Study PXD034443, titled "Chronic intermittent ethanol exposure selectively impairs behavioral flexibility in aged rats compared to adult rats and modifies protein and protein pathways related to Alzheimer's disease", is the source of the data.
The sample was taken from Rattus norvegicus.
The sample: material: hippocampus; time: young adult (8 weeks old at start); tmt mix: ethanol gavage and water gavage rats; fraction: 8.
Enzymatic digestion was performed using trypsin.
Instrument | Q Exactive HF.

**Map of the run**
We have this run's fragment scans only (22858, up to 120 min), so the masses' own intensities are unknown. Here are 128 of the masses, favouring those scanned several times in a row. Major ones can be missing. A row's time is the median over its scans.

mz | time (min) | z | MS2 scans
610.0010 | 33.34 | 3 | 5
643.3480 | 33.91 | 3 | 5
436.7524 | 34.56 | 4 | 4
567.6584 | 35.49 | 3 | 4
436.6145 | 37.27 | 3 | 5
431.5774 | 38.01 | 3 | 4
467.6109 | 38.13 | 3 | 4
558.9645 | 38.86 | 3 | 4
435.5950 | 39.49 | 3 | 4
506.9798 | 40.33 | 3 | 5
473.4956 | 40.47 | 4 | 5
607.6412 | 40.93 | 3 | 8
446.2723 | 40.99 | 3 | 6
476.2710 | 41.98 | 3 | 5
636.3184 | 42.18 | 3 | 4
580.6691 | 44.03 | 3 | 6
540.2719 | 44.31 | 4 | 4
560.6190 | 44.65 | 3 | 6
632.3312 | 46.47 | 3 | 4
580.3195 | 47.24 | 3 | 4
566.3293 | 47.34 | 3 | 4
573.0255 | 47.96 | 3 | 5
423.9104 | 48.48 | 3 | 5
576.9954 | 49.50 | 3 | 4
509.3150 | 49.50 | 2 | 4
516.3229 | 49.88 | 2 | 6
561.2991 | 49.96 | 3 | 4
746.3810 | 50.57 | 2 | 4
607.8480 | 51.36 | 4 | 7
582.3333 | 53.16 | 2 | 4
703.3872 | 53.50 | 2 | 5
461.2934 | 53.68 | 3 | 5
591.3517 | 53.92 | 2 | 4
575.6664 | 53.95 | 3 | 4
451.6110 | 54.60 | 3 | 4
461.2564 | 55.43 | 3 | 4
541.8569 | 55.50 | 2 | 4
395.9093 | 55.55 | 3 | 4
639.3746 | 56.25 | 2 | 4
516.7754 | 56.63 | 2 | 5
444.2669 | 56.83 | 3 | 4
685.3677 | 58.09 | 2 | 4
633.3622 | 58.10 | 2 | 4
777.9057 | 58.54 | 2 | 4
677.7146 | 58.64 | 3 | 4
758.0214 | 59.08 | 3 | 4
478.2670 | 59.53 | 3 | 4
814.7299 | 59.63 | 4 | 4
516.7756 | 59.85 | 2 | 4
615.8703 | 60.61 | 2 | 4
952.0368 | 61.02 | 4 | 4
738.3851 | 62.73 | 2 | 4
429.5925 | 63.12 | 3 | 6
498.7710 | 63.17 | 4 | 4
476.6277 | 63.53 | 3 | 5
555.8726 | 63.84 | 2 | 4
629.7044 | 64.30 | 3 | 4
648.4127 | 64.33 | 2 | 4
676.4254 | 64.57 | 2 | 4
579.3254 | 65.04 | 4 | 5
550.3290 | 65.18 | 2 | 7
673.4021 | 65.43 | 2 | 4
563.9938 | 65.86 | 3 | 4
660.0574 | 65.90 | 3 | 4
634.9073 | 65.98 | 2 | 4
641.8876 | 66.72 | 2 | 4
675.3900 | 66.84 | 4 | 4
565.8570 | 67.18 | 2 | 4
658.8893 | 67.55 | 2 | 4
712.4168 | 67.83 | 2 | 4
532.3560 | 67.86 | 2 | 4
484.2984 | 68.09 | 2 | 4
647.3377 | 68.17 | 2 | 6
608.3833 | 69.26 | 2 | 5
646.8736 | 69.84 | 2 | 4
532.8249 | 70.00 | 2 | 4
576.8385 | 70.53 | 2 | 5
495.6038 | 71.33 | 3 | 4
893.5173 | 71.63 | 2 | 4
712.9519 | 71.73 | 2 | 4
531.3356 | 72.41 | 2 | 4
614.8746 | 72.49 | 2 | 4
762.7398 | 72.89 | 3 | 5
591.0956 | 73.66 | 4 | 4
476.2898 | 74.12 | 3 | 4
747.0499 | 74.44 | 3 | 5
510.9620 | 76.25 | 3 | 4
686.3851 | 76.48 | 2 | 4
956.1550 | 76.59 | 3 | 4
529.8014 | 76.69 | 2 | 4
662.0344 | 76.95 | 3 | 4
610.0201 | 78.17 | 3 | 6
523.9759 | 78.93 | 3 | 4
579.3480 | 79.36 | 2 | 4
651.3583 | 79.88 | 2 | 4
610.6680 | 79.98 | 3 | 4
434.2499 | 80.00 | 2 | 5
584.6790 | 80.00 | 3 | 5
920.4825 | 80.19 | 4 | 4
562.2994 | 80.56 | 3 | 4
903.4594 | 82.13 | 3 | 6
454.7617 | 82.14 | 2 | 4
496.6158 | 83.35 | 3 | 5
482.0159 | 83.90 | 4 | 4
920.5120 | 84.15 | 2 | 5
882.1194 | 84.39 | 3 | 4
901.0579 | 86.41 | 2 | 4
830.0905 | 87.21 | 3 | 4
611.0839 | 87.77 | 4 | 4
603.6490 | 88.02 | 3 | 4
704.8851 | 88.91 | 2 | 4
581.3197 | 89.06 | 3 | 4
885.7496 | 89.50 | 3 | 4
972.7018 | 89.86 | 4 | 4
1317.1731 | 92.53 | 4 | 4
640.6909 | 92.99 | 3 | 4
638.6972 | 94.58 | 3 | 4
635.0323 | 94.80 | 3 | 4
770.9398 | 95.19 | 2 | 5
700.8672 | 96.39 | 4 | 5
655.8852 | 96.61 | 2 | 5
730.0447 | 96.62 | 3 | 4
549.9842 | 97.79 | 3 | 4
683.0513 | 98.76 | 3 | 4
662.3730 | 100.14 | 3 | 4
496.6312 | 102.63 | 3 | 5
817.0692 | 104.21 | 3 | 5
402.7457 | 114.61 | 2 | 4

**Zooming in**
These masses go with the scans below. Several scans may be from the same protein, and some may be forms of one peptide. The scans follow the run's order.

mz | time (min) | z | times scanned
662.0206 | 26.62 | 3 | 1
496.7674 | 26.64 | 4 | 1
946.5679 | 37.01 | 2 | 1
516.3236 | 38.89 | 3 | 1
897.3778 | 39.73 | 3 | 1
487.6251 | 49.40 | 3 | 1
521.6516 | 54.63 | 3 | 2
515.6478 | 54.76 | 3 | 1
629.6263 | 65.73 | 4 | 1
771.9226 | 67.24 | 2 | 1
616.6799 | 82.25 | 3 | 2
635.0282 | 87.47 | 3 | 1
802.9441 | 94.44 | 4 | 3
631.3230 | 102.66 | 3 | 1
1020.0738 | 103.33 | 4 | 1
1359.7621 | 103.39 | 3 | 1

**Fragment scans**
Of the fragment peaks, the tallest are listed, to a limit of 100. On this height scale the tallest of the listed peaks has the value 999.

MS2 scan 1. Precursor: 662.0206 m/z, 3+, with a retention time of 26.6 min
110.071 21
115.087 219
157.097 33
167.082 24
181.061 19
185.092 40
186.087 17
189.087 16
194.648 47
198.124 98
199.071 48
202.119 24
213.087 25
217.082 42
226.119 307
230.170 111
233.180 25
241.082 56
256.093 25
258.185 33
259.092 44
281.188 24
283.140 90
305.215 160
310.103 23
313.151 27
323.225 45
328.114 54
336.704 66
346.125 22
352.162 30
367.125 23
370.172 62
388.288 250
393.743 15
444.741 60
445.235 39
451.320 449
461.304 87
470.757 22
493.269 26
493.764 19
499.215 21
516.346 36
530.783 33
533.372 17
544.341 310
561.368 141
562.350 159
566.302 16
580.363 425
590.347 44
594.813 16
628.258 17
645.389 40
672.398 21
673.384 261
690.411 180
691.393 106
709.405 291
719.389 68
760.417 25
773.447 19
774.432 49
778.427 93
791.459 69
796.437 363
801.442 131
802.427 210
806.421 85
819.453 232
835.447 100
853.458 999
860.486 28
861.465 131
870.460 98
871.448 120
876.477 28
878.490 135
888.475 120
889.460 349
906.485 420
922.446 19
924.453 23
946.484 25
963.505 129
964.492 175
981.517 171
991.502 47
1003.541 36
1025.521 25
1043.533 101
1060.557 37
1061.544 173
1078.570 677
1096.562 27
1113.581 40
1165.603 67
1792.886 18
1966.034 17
Ranked matches:
1) QK[TMTpro]EESPQGSEEK[TMTpro]	0.99
Peak assignments: int. SP-CO = 157.10, int. SP-H2O = 167.08, int. SP = 185.09, int. QG = 186.09, int. ES-CO = 189.09, int. PQ-CO = 198.12, int. ES-H2O = 199.07, int. ES = 217.08, int. PQ = 226.12, int. EE-H2O = 241.08, int. EE = 259.09, b2^2 = 281.19, int. PQG = 283.14, intact tag = 305.22, int. SPQ = 313.15, int. EES-H2O = 328.11, b3-H2O^2 = 336.70, int. EES = 346.13, int. SPQG = 370.17, b5-H2O^2 = 444.74, b5-NH3^2 = 445.24, y1 = 451.32, b6-H2O^2 = 493.27, b6-NH3^2 = 493.76, int. PQGSE = 499.22, y7-H2O^2 = 530.78, a2 = 533.37, b2-NH3 = 544.34, b2 = 561.37, y2-H2O = 562.35, b7^2 = 566.30, y2 = 580.36, b8^2 = 594.81, int. PQGSEE = 628.26, b3-H2O = 672.40, b3-NH3 = 673.38, b3 = 690.41, y3-H2O = 691.39, y3 = 709.41, y4-H2O = 778.43, a4 = 791.46, y4 = 796.44, b4-H2O = 801.44, b4-NH3 = 802.43, b4 = 819.45, y5-H2O = 835.45, y5 = 853.46, a5 = 878.49, b5-H2O = 888.48, b5-NH3 = 889.46, b5 = 906.49, y6-H2O = 963.51, y6-NH3 = 964.49, y6 = 981.52, b6 = 1003.54, y7-H2O = 1060.56, y7-NH3 = 1061.54, y7 = 1078.57, b7-H2O = 1113.58, y8 = 1165.60

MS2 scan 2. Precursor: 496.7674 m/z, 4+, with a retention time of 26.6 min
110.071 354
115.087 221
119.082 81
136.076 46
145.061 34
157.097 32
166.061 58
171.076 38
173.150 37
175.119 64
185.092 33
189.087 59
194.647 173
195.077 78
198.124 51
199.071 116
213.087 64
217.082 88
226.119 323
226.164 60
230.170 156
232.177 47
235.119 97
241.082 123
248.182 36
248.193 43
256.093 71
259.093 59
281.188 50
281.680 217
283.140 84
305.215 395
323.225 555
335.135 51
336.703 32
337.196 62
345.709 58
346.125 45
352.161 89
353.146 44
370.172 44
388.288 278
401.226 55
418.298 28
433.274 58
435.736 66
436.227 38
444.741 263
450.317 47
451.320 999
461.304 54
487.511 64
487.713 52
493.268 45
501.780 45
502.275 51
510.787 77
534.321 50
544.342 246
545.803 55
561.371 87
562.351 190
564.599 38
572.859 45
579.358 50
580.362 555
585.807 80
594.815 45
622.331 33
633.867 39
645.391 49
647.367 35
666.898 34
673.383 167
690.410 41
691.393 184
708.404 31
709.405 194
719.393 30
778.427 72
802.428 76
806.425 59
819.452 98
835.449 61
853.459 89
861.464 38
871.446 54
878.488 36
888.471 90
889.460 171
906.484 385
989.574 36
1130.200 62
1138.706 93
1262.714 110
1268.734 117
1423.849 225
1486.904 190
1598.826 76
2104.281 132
The same neutral mass as scan 1, in a different charge state and at about the same time. Recurring here: scan 1's b3, b4, b5, b8^2, y1, y2, y3 and y5.
Ranked matches:
1) QK[TMTpro]EESPQGSEEK[TMTpro]	0.99
Peak assignments: int. GS = 145.06, int. SP-CO = 157.10, int. SP = 185.09, int. ES-CO = 189.09, int. PQ-CO = 198.12, int. ES-H2O = 199.07, int. ES = 217.08, int. PQ = 226.12, y1^2 = 226.16, int. EE-H2O = 241.08, int. EE = 259.09, b2^2 = 281.19, y2-H2O^2 = 281.68, int. PQG = 283.14, intact tag = 305.22, b3-H2O^2 = 336.70, b3-NH3^2 = 337.20, b3^2 = 345.71, int. EES = 346.13, int. SPQG = 370.17, b4-H2O^2 = 401.23, b5-H2O^2 = 444.74, y1 = 451.32, b6-H2O^2 = 493.27, b6^2 = 502.28, b2-NH3 = 544.34, b2 = 561.37, y2-H2O = 562.35, y2 = 580.36, b8-H2O^2 = 585.81, b8^2 = 594.82, b3-NH3 = 673.38, b3 = 690.41, y3-H2O = 691.39, y3 = 709.41, y4-H2O = 778.43, b4-NH3 = 802.43, b4 = 819.45, y5-H2O = 835.45, y5 = 853.46, a5 = 878.49, b5-H2O = 888.47, b5-NH3 = 889.46, b5 = 906.48

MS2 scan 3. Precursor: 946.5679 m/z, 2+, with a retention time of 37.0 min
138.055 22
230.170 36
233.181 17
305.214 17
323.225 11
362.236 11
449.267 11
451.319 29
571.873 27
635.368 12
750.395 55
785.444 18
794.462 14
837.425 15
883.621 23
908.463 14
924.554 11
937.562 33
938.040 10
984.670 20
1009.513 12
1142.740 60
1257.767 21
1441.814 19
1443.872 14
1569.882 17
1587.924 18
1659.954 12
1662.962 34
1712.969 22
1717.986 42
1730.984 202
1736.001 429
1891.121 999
Ranked matches:
1) [TMTpro]-GSSVDSATK[TMTpro]K[TMTpro]	0.99
Peak assignments: intact tag = 305.21, b1 = 362.24, b2 = 449.27, y1 = 451.32, y5^2 = 571.87, b4 = 635.37, b5 = 750.40, b6 = 837.43, y2 = 883.62, b7 = 908.46, parent-H2O^2 = 937.56, y3 = 984.67, b8 = 1009.51, y5 = 1142.74, y6 = 1257.77, b9 = 1441.81, y8 = 1443.87

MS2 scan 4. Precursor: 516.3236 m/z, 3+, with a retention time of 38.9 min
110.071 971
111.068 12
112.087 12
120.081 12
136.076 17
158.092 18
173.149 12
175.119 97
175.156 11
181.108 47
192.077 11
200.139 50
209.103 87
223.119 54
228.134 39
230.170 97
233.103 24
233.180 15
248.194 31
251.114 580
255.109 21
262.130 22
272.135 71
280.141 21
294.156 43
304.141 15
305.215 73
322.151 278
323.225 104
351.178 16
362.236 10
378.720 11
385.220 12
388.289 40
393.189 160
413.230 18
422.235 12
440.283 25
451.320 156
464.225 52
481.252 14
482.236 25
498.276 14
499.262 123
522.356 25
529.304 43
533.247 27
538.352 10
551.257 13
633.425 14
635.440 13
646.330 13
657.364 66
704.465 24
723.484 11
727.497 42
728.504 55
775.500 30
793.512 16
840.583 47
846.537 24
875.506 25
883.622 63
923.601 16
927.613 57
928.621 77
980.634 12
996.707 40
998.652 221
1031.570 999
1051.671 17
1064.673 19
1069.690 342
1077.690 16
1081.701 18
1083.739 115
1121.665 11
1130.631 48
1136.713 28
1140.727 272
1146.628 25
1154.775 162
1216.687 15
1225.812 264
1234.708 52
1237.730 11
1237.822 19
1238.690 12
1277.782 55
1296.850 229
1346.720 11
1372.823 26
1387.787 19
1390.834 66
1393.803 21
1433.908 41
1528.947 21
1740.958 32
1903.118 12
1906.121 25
Ranked matches:
1) [Acetyl]-AHAAASIK[TMTpro]K[TMTpro]	0.99
Peak assignments: Imm-H = 110.07, int. HA-CO = 181.11, int. HA = 209.10, a2 = 223.12, b2-H2O = 233.10, b2 = 251.11, int. HAA = 280.14, a3 = 294.16, b3-H2O = 304.14, intact tag = 305.22, b3 = 322.15, int. HAAA = 351.18, b4 = 393.19, y1 = 451.32, b5 = 464.23, b6-H2O = 533.25, b6 = 551.26, int. SIK[TMTpro] = 633.43, b7-H2O = 646.33, int. ASIK[TMTpro] = 704.47, y2 = 883.62, y3 = 996.71, y4 = 1083.74, y5 = 1154.78, y6 = 1225.81, y7 = 1296.85, y8 = 1433.91

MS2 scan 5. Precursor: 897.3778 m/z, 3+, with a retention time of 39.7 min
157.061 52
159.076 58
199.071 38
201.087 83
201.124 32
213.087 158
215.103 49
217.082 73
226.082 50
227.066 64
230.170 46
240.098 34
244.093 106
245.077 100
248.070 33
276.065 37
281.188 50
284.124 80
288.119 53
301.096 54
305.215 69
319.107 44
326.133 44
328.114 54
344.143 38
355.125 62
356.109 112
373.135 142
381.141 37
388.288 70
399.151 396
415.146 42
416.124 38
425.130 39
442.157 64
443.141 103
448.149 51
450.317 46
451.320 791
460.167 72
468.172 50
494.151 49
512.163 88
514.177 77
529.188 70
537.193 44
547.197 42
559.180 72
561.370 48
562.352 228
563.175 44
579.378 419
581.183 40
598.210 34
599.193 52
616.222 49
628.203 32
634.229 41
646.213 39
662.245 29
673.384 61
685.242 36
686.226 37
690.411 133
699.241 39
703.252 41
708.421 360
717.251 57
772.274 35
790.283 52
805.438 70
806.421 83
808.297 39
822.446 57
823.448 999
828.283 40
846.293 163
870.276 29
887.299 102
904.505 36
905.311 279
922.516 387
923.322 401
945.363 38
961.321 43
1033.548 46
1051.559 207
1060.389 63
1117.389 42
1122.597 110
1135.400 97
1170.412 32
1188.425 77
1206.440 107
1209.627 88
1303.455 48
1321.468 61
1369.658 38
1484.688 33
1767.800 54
Ranked matches:
1) QDESSSSSDPDADC[Carbamidomethyl]SAEVDEQK[TMTpro]	0.99
Peak assignments: int. SA = 159.08, int. ES-H2O = 199.07, int. AE = 201.09, int. DP = 213.09, int. VD = 215.10, int. ES = 217.08, b2-H2O = 226.08, b2-NH3 = 227.07, b2 = 244.09, int. DE = 245.08, int. C[Carbamidomethyl]S = 248.07, int. DC[Carbamidomethyl] = 276.07, int. PDA = 284.12, int. SAE = 288.12, int. C[Carbamidomethyl]SA-H2O = 301.10, intact tag = 305.22, int. C[Carbamidomethyl]SA = 319.11, int. EVD-H2O = 326.13, int. DPD = 328.11, int. EVD = 344.14, b3-H2O = 355.13, b3-NH3 = 356.11, b3 = 373.14, int. DPDA = 399.15, int. SDPD = 415.15, b4-H2O = 442.16, b4-NH3 = 443.14, int. C[Carbamidomethyl]SAE = 448.15, y1 = 451.32, b4 = 460.17, b5-H2O = 529.19, b5 = 547.20, int. PDADC[Carbamidomethyl] = 559.18, y2-H2O = 561.37, y2-NH3 = 562.35, y2 = 579.38, b6-H2O = 616.22, b6 = 634.23, int. PDADC[Carbamidomethyl]S = 646.21, y3-H2O = 690.41, b7-H2O = 703.25, y3 = 708.42, b8-H2O = 790.28, y4-H2O = 805.44, y4-NH3 = 806.42, b8 = 808.30, y4 = 823.45, y5-H2O = 904.51, b9-H2O = 905.31, y5 = 922.52, b9 = 923.32, y6-H2O = 1033.55, y6 = 1051.56, b11-H2O = 1117.39, y7 = 1122.60, b11 = 1135.40, b12-H2O = 1188.43, b12 = 1206.44, y8 = 1209.63, b13-H2O = 1303.46, b13 = 1321.47, y9 = 1369.66, y10 = 1484.69, y13 = 1767.80

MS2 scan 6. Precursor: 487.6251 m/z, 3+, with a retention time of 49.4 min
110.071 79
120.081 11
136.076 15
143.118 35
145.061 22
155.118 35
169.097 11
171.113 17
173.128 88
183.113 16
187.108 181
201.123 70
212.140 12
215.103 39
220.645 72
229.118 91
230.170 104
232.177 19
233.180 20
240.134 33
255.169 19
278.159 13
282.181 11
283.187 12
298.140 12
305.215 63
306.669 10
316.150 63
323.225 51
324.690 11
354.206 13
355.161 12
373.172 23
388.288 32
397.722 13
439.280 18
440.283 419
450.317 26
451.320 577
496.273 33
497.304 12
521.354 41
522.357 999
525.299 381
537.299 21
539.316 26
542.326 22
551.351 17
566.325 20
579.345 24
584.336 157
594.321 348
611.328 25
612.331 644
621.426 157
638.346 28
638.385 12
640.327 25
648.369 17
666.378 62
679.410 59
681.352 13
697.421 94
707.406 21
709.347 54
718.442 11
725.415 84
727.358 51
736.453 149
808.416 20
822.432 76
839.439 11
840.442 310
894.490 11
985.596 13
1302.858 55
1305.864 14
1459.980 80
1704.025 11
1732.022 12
Ranked matches:
1) [TMTpro]-YGSLDVAK[TMTpro]	0.99
Peak assignments: Imm-Y = 136.08, int. VA-CO = 143.12, int. GS = 145.06, int. VA = 171.11, int. SL-CO = 173.13, int. SL-H2O = 183.11, int. DV-CO = 187.11, int. SL = 201.12, int. DV = 215.10, int. LD = 229.12, int. SLD-H2O = 298.14, intact tag = 305.22, int. SLD = 316.15, int. GSLD = 373.17, a1 = 440.28, y1 = 451.32, y2 = 522.36, b2 = 525.30, a3 = 584.34, b3-H2O = 594.32, b3 = 612.33, y3 = 621.43, a4 = 697.42, b4-H2O = 707.41, y4-H2O = 718.44, b4 = 725.42, y4 = 736.45, b5-H2O = 822.43, b5 = 840.44

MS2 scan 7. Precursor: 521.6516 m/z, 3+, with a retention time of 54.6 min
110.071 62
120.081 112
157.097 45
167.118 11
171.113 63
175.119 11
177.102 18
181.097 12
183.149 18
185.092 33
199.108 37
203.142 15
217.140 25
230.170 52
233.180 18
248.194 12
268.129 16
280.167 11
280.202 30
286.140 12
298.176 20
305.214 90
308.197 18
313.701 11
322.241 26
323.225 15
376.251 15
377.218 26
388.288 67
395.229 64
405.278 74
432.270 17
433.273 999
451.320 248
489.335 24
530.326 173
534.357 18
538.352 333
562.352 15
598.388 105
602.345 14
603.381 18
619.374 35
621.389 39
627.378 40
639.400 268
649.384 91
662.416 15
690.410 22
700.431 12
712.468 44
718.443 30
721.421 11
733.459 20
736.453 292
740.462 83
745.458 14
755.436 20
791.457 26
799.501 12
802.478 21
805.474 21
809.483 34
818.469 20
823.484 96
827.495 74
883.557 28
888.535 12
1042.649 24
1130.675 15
Ranked matches:
1) [TMTpro]-QPPISPTSK[TMTpro]	0.99
Peak assignments: int. SP-CO = 157.10, int. PT-CO = 171.11, int. PT-H2O = 181.10, int. SP = 185.09, int. PT = 199.11, int. SPT-H2O = 268.13, int. PIS-H2O = 280.17, int. SPT = 286.14, int. PIS = 298.18, intact tag = 305.21, int. PPI = 308.20, int. PPIS = 395.23, a1 = 405.28, b1 = 433.27, y1 = 451.32, b2 = 530.33, y2 = 538.35, y3-H2O = 621.39, b3 = 627.38, y3 = 639.40, a4 = 712.47, y4-H2O = 718.44, y4 = 736.45, b4 = 740.46, a5 = 799.50, y5-H2O = 805.47, b5-H2O = 809.48, y5 = 823.48, b5 = 827.50, y8 = 1130.68

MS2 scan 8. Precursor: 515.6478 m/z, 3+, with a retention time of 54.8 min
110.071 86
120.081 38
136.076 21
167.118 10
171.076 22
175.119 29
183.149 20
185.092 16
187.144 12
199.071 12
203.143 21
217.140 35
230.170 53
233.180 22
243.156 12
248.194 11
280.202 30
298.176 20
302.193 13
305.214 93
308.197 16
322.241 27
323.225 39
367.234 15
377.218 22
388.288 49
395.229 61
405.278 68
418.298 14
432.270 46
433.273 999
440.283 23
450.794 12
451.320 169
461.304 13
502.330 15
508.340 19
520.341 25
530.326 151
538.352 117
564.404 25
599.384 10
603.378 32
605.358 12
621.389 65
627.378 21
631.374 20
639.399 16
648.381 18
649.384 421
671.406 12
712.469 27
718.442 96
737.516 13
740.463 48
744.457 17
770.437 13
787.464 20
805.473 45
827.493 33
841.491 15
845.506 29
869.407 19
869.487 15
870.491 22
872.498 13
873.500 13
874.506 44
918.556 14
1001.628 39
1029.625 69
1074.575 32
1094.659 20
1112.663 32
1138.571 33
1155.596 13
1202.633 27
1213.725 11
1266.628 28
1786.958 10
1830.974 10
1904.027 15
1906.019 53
Relative to scan 7, this peptide measures about 18.01 Da lighter. The peaks in common include that scan's b1, b2, b3, b4, b5, y1 and y2. Moved by the same mass: scan 7's y3 to 621.39, y4 to 718.44, y5 to 805.47, y8 to 1112.66.
Ranked matches:
1) [TMTpro]-QPPISPT[Dehydrated]SK[TMTpro]	0.70
2) [TMTpro]-QPPISPTS[Dehydrated]K[TMTpro]	0.20
Localization is not certain.
Peak assignments (first sequence): int. T[Dehydrated]S = 171.08, int. SP = 185.09, int. PIS = 298.18, y3-H2O^2 = 302.19, intact tag = 305.21, int. PPI = 308.20, int. PPIS = 395.23, a1 = 405.28, b1 = 433.27, y1 = 451.32, a2 = 502.33, y2-H2O = 520.34, b2 = 530.33, y2 = 538.35, a3 = 599.38, y3-H2O = 603.38, y3 = 621.39, b3 = 627.38, a4 = 712.47, y4 = 718.44, b4 = 740.46, y5-H2O = 787.46, y5 = 805.47, b5 = 827.49, y6 = 918.56, y8-H2O = 1094.66, y8 = 1112.66

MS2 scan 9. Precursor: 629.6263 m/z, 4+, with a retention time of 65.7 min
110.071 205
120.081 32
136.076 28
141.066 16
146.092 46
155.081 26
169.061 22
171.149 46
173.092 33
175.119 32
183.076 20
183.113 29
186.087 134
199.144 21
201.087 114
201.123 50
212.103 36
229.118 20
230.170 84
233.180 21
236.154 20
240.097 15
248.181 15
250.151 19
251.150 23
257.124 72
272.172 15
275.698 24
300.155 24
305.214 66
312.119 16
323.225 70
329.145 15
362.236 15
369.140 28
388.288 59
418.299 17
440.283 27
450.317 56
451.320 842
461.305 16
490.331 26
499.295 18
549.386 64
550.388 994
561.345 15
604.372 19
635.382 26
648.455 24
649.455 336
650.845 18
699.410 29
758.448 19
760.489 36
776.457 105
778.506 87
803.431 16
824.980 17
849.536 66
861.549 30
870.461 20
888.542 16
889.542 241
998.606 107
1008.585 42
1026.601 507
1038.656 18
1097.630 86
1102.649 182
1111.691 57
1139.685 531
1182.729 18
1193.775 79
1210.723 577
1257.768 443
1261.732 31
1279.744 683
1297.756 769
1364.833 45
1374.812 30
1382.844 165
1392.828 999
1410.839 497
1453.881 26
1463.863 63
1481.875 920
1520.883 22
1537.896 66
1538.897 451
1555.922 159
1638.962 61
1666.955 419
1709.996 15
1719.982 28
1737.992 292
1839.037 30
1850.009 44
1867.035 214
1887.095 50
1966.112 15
Ranked matches:
1) K[TMTpro]GNTALHIASLAGQAEVVK[TMTpro]	0.98
Peak assignments: Imm-H = 110.07, int. TA-H2O = 155.08, int. VV-CO = 171.15, int. TA = 173.09, int. AE-H2O = 183.08, int. SL-H2O = 183.11, int. GQ = 186.09, int. VV = 199.14, int. AE = 201.09, int. SL = 201.12, int. EV = 229.12, int. LH = 251.15, int. AGQ = 257.12, y2^2 = 275.70, int. AEV = 300.16, intact tag = 305.21, int. QAE = 329.15, y1 = 451.32, b2 = 490.33, y2 = 550.39, b8-H2O^2 = 561.35, b3 = 604.37, y3 = 649.46, b5-H2O = 758.45, y4-H2O = 760.49, b5 = 776.46, y4 = 778.51, b14-H2O^2 = 824.98, y5 = 849.54, a6 = 861.55, b6 = 889.54, a7 = 998.61, b7-H2O = 1008.59, b7 = 1026.60, a8 = 1111.69, b8 = 1139.69, a9 = 1182.73, b9 = 1210.72, b10-H2O = 1279.74, b10 = 1297.76, a11 = 1382.84, b11-H2O = 1392.83, b11 = 1410.84, a12 = 1453.88, b12-H2O = 1463.86, b12 = 1481.88, b13-H2O = 1520.88, b13 = 1538.90, a14 = 1638.96, b14 = 1666.96, a15 = 1710.00, b15-H2O = 1719.98, b15 = 1737.99, a16 = 1839.04, b16-NH3 = 1850.01, b16 = 1867.04, b17 = 1966.11

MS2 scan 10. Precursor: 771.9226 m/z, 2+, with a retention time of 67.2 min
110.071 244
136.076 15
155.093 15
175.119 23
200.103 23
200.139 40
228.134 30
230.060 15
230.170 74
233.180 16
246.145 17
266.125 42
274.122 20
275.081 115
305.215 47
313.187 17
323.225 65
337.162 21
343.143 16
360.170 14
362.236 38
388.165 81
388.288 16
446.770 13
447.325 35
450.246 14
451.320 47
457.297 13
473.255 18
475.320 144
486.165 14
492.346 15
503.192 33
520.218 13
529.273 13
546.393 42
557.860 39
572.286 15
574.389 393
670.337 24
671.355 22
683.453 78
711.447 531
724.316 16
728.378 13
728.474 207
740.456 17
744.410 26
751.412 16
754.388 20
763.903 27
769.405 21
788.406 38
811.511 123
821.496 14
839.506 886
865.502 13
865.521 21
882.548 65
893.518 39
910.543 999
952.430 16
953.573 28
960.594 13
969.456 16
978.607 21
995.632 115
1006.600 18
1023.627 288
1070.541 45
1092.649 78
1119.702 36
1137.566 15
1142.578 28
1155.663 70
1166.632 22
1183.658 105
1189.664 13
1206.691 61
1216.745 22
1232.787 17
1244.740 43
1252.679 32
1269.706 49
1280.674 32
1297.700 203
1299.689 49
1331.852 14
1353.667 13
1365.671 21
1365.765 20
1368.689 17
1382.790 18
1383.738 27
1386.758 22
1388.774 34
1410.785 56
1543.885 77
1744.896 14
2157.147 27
Ranked matches:
1) [TMTpro]-GLVHQAIC[Carbamidomethyl]NLN	0.99
Peak assignments: Imm-H = 110.07, int. QA = 200.10, y2-H2O = 228.13, y2 = 246.15, int. HQ = 266.13, int. IC[Carbamidomethyl] = 274.12, int. C[Carbamidomethyl]N = 275.08, intact tag = 305.22, int. QAI = 313.19, int. HQA = 337.16, b1 = 362.24, int. IC[Carbamidomethyl]N = 388.17, b6-H2O^2 = 446.77, a2 = 447.33, int. HQAI = 450.25, b2 = 475.32, y4-NH3 = 503.19, y4 = 520.22, a3 = 546.39, b3 = 574.39, a4 = 683.45, b4 = 711.45, a5 = 811.51, b5-H2O = 821.50, b5 = 839.51, a6 = 882.55, b6-NH3 = 893.52, b6 = 910.54, y8-NH3 = 952.43, y8 = 969.46, a7 = 995.63, b7-NH3 = 1006.60, b7 = 1023.63, a8 = 1155.66, b8-NH3 = 1166.63, b8 = 1183.66, a9 = 1269.71, b9-NH3 = 1280.67, b9 = 1297.70, a10 = 1382.79, b10 = 1410.79

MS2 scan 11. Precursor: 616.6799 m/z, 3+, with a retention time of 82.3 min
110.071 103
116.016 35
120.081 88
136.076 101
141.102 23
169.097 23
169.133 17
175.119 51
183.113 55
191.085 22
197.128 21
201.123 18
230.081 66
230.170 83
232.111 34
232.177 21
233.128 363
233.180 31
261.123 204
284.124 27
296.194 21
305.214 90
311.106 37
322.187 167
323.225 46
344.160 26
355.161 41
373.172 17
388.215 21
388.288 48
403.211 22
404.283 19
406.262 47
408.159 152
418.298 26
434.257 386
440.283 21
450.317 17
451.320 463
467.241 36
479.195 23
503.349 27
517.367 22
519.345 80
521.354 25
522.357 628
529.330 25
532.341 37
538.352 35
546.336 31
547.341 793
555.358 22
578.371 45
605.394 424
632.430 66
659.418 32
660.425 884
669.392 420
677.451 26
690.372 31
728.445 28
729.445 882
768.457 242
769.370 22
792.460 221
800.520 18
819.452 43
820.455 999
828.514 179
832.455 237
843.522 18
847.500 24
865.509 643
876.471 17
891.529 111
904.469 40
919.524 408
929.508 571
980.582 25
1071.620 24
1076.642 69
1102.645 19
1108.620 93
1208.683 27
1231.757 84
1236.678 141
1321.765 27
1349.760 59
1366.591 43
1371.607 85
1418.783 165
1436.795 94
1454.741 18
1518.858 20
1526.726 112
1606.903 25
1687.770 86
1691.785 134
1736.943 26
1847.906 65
Ranked matches:
1) [TMTpro]-ELIC[Carbamidomethyl]VPYM[Oxidation]AK[TMTpro]	0.50
2) [TMTpro]-EIIC[Carbamidomethyl]VPYM[Oxidation]AK[TMTpro]	0.50
These differ only by I and L, which have the same mass.
Peak assignments (first sequence): Imm-Y = 136.08, int. VP-CO = 169.13, int. VP = 197.13, int. PY-CO = 233.13, int. PY = 261.12, intact tag = 305.21, int. YM[Oxidation] = 311.11, a1 = 406.26, int. PYM[Oxidation] = 408.16, b1 = 434.26, y1 = 451.32, int. PYM[Oxidation]A = 479.20, a2 = 519.35, y2 = 522.36, b2-H2O = 529.33, b2 = 547.34, y3-CH4SO = 605.39, a3 = 632.43, b3 = 660.43, y3 = 669.39, y4-CH4SO = 768.46, a4 = 792.46, b4 = 820.46, y4 = 832.46, y5-CH4SO = 865.51, a5 = 891.53, b5 = 919.52, y5 = 929.51

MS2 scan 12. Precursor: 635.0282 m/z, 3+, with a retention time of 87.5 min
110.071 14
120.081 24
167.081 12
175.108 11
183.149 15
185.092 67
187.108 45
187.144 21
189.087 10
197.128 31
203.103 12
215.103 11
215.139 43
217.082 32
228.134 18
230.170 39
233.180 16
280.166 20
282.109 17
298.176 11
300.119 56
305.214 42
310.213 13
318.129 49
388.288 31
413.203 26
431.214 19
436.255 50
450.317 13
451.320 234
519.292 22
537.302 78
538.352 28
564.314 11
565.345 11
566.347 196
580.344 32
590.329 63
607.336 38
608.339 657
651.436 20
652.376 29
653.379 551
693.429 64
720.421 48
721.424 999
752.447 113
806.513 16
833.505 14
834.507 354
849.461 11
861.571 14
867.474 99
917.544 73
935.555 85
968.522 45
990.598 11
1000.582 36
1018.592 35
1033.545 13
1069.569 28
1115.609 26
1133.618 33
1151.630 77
Ranked matches:
1) [TMTpro]-MTAILTTDVSDK[TMTpro]	0.99
Peak assignments: int. TT-CO = 175.11, int. TT-H2O = 185.09, int. VS = 187.11, int. LT-CO = 187.14, int. TD-CO = 189.09, int. LT-H2O = 197.13, int. TT = 203.10, int. DV = 215.10, int. LT = 215.14, int. TD = 217.08, int. TTD-H2O = 300.12, intact tag = 305.21, int. TTD = 318.13, int. LTTD = 431.21, b1 = 436.26, y1 = 451.32, b2-H2O = 519.29, b2 = 537.30, y2 = 566.35, a3 = 580.34, b3-H2O = 590.33, b3 = 608.34, y3 = 653.38, a4 = 693.43, b4 = 721.42, y4 = 752.45, a5 = 806.51, b5 = 834.51, y5-H2O = 849.46, y5 = 867.47, b6-H2O = 917.54, b6 = 935.56, y6 = 968.52, b7-H2O = 1018.59, y7 = 1069.57, b8-H2O = 1133.62, b8 = 1151.63

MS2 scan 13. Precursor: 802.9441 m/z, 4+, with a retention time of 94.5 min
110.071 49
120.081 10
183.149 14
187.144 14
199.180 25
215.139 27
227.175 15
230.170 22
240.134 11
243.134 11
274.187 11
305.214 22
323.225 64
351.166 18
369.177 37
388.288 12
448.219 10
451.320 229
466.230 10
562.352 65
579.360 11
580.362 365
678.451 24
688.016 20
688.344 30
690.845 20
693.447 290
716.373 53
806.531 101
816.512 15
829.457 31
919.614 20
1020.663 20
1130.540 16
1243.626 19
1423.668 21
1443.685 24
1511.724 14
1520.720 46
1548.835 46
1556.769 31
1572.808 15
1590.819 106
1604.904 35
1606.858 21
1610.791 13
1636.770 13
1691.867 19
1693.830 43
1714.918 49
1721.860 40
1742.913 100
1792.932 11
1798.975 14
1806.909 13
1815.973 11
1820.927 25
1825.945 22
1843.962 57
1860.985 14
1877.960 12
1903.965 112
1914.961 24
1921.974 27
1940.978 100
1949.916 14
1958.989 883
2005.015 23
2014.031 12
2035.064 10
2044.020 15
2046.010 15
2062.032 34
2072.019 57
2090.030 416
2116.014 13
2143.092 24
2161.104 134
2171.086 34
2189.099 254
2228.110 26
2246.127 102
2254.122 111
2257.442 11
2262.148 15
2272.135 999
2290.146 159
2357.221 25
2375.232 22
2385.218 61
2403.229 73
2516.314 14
Ranked matches:
1) [TMTpro]-Q[Ammonia-loss]GVTPLHLASQEGHTDMVTLLLEK[TMTpro]	0.15
2) [TMTpro]-QGVTPLHLASQ[Ammonia-loss]EGHTDMVTLLLEK[TMTpro]	0.15
3) something else	0.70
Localization is not certain.
Peak assignments (first sequence): Imm-H = 110.07, int. TL-CO = 187.14, int. LL-CO = 199.18, int. TL = 215.14, int. LL = 227.18, int. LE = 243.13, intact tag = 305.21, y1 = 451.32, y2-H2O = 562.35, y2 = 580.36, y3 = 693.45, y4 = 806.53, y5 = 919.61, y6 = 1020.66, b12 = 1548.84, a14 = 1714.92, b14 = 1742.91, a15 = 1815.97, b15-H2O = 1825.95, b15 = 1843.96, b16-H2O = 1940.98, b16 = 1958.99, a17 = 2062.03, b17-H2O = 2072.02, b17 = 2090.03, a18 = 2161.10, b18-H2O = 2171.09, b18 = 2189.10, a19 = 2262.15, b19-H2O = 2272.14, b19 = 2290.15, a20 = 2375.23, b20-H2O = 2385.22, b20 = 2403.23, b21 = 2516.31

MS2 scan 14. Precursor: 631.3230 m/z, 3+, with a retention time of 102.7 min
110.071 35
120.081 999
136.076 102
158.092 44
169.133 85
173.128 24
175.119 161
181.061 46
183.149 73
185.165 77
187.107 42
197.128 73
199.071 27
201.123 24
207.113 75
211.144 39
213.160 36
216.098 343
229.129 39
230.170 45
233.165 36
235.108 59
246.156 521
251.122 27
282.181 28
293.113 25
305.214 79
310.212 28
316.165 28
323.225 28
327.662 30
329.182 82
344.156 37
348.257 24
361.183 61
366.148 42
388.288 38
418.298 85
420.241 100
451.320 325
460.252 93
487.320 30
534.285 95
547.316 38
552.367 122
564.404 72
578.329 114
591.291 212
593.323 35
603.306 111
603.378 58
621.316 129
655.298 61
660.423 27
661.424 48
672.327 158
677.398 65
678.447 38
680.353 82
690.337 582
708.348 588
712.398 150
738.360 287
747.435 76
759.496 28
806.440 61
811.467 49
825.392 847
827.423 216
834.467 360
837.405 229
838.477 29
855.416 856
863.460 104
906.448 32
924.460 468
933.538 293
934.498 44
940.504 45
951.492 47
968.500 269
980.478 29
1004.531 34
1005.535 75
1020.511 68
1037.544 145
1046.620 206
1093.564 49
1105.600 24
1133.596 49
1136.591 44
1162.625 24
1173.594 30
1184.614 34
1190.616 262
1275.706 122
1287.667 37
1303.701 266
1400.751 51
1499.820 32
Ranked matches:
1) [TMTpro]-DNSSFLVSFMVDAR	0.99
Peak assignments: Imm-F = 120.08, y1-NH3 = 158.09, y1 = 175.12, int. LV-CO = 185.17, int. VS = 187.11, int. SF-CO = 207.11, int. LV = 213.16, y2-NH3 = 229.13, int. SF = 235.11, y2 = 246.16, intact tag = 305.21, y3-NH3 = 344.16, y3 = 361.18, int. SFM = 366.15, b1 = 420.24, y4 = 460.25, b2 = 534.29, y5 = 591.29, a3 = 593.32, b3-H2O = 603.31, b3 = 621.32, a4 = 680.35, b4-H2O = 690.34, b4 = 708.35, y6 = 738.36, y7 = 825.39, a5 = 827.42, b5-H2O = 837.41, b5 = 855.42, y8-H2O = 906.45, y8 = 924.46, a6 = 940.50, b6 = 968.50, y9-NH3 = 1020.51, y9 = 1037.54, b8-H2O = 1136.59, y10 = 1184.61

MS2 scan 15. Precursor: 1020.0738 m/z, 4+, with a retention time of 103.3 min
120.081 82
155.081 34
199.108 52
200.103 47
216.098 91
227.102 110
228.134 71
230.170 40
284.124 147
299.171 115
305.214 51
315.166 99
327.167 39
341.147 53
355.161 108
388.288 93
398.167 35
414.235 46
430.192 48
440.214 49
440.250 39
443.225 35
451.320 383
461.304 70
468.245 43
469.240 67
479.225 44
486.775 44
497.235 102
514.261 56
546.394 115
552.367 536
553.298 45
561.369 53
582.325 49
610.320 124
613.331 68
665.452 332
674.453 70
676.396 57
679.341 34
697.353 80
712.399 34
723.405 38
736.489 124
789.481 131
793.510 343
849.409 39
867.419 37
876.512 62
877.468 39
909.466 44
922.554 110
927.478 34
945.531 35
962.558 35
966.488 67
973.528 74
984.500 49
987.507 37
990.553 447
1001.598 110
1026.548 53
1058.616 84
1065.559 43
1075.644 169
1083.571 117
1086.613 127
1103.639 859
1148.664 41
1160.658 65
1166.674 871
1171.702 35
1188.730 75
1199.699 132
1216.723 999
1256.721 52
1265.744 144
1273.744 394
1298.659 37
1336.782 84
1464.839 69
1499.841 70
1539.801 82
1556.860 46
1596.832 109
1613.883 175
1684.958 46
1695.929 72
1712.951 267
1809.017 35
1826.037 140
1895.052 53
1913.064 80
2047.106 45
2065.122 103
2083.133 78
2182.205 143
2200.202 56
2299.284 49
Ranked matches:
1) IK[TMTpro]QDSNLIGPEGGVLSSTVVSQVQAVFPEGALTK[TMTpro]	0.99
Peak assignments: Imm-F = 120.08, int. GP = 155.08, int. PE-CO = 199.11, int. QA = 200.10, int. SQ = 216.10, int. PE = 227.10, int. NL = 228.13, int. GPE = 284.12, int. VQA = 299.17, intact tag = 305.21, int. SNL = 315.17, int. GPEG = 341.15, int. PEGA = 355.16, int. VVSQ = 414.24, int. DSNL = 430.19, int. PEGGV = 440.21, int. SQVQ = 443.23, y1 = 451.32, int. PEGAL = 468.25, b6-H2O^2 = 486.78, b2 = 546.39, y2 = 552.37, int. PEGGVL = 553.30, int. K[TMTpro]Q = 561.37, y3 = 665.45, b3 = 674.45, int. K[TMTpro]QD = 676.40, y4 = 736.49, b4 = 789.48, y5 = 793.51, b5 = 876.51, y6 = 922.55, a6 = 962.56, b6-NH3 = 973.53, b6 = 990.55, y7-H2O = 1001.60, a7 = 1075.64, b7-NH3 = 1086.61, b7 = 1103.64, y8-H2O = 1148.66, y8 = 1166.67, a8 = 1188.73, b8-NH3 = 1199.70, b8 = 1216.72, b9-NH3 = 1256.72, y9 = 1265.74, b9 = 1273.74, y10 = 1336.78, y11 = 1464.84, b11 = 1499.84, b12 = 1556.86, b13 = 1613.88, a14 = 1684.96, b14-NH3 = 1695.93, b14 = 1712.95, b15-NH3 = 1809.02, b15 = 1826.04, b16-H2O = 1895.05, b16 = 1913.06, b18-H2O = 2083.13, b19-H2O = 2182.21, b19 = 2200.20, b20 = 2299.28

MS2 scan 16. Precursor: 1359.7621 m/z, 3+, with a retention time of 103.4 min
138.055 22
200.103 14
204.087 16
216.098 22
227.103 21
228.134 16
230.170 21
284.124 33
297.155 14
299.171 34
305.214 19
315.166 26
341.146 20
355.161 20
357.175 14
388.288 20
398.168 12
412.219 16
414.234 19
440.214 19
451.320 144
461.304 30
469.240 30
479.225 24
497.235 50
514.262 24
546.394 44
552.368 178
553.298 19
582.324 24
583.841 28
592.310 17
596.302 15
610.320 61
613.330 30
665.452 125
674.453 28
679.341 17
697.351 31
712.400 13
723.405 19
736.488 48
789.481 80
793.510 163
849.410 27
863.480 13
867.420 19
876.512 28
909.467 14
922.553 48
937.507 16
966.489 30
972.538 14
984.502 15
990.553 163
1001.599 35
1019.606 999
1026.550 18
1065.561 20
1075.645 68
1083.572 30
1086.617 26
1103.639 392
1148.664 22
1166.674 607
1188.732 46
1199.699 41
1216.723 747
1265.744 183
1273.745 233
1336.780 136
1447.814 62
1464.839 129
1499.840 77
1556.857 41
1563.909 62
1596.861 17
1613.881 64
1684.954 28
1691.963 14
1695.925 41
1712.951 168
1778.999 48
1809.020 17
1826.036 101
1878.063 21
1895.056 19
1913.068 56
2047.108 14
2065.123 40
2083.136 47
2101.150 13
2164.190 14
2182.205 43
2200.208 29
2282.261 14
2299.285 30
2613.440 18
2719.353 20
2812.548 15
Same neutral mass as scan 15, in a different charge state and at about the same time. The peaks in common include that scan's y3, y4, y5, y6, y8, y9, y10 and y11.
Ranked matches:
1) IK[TMTpro]QDSNLIGPEGGVLSSTVVSQVQAVFPEGALTK[TMTpro]	0.99
Peak assignments: int. QA = 200.10, int. SQ = 216.10, int. PE = 227.10, int. NL = 228.13, int. GPE = 284.12, int. SNL-H2O = 297.16, int. VQA = 299.17, intact tag = 305.21, int. SNL = 315.17, int. GPEG = 341.15, int. PEGA = 355.16, int. VVSQ = 414.23, int. PEGGV = 440.21, y1 = 451.32, b2 = 546.39, y2 = 552.37, int. PEGGVL = 553.30, y8^2 = 583.84, y3 = 665.45, b3 = 674.45, y4 = 736.49, b4 = 789.48, y5 = 793.51, b5 = 876.51, y6 = 922.55, b6-H2O = 972.54, b6 = 990.55, y7-H2O = 1001.60, y7 = 1019.61, a7 = 1075.65, b7-NH3 = 1086.62, b7 = 1103.64, y8-H2O = 1148.66, y8 = 1166.67, a8 = 1188.73, b8-NH3 = 1199.70, b8 = 1216.72, y9 = 1265.74, b9 = 1273.75, y10 = 1336.78, y11-NH3 = 1447.81, y11 = 1464.84, b11 = 1499.84, b12 = 1556.86, y12 = 1563.91, b13-NH3 = 1596.86, b13 = 1613.88, a14 = 1684.95, y13 = 1691.96, b14-NH3 = 1695.93, b14 = 1712.95, y14 = 1779.00, b15-NH3 = 1809.02, b15 = 1826.04, y15 = 1878.06, b16-H2O = 1895.06, b16 = 1913.07, b18-H2O = 2083.14, b18 = 2101.15, b19-H2O = 2182.21, b19 = 2200.21, b20-NH3 = 2282.26, b20 = 2299.29, b23 = 2613.44, b25 = 2812.55

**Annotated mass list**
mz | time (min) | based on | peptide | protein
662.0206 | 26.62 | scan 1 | QK[TMTpro]EESPQGSEEK[TMTpro] | Ank2
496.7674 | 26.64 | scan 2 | QK[TMTpro]EESPQGSEEK[TMTpro] | Ank2
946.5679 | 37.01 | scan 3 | [TMTpro]-GSSVDSATK[TMTpro]K[TMTpro] | Ank2
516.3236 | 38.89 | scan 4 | [Acetyl]-AHAAASIK[TMTpro]K[TMTpro] | Ank2
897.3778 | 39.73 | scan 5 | QDESSSSSDPDADC[Carbamidomethyl]SAEVDEQK[TMTpro] | Ank2
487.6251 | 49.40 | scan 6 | [TMTpro]-YGSLDVAK[TMTpro] | Ank2
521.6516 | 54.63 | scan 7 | [TMTpro]-QPPISPTSK[TMTpro] | Ank2
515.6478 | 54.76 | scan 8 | [TMTpro]-QPPISPT[Dehydrated]SK[TMTpro] (site uncertain) | Ank2
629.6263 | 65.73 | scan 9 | K[TMTpro]GNTALHIASLAGQAEVVK[TMTpro] | Ank2
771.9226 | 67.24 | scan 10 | [TMTpro]-GLVHQAIC[Carbamidomethyl]NLN | Ank2
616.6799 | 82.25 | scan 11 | [TMTpro]-ELIC[Carbamidomethyl]VPYM[Oxidation]AK[TMTpro] (I or L uncertain) | Ank2
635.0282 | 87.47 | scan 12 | [TMTpro]-MTAILTTDVSDK[TMTpro] | Ank2
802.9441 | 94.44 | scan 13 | [TMTpro]-Q[Ammonia-loss]GVTPLHLASQEGHTDMVTLLLEK[TMTpro] (only a guess) | Ank2, if the peptide is right
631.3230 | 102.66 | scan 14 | [TMTpro]-DNSSFLVSFMVDAR | a variant or close relative of Ank2
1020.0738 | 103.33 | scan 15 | IK[TMTpro]QDSNLIGPEGGVLSSTVVSQVQAVFPEGALTK[TMTpro] | Ank2
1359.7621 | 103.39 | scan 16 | IK[TMTpro]QDSNLIGPEGGVLSSTVVSQVQAVFPEGALTK[TMTpro] | Ank2

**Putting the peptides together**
- Scans 1, 2, 3, 4, 5, 6, 7, 8, 9, 10, 11, 12, 14, 15 and 16: 12 peptides of Ankyrin 2 (Ank2, A0A0G2KAS9) or of its close relatives. Scan 13 may belong here too.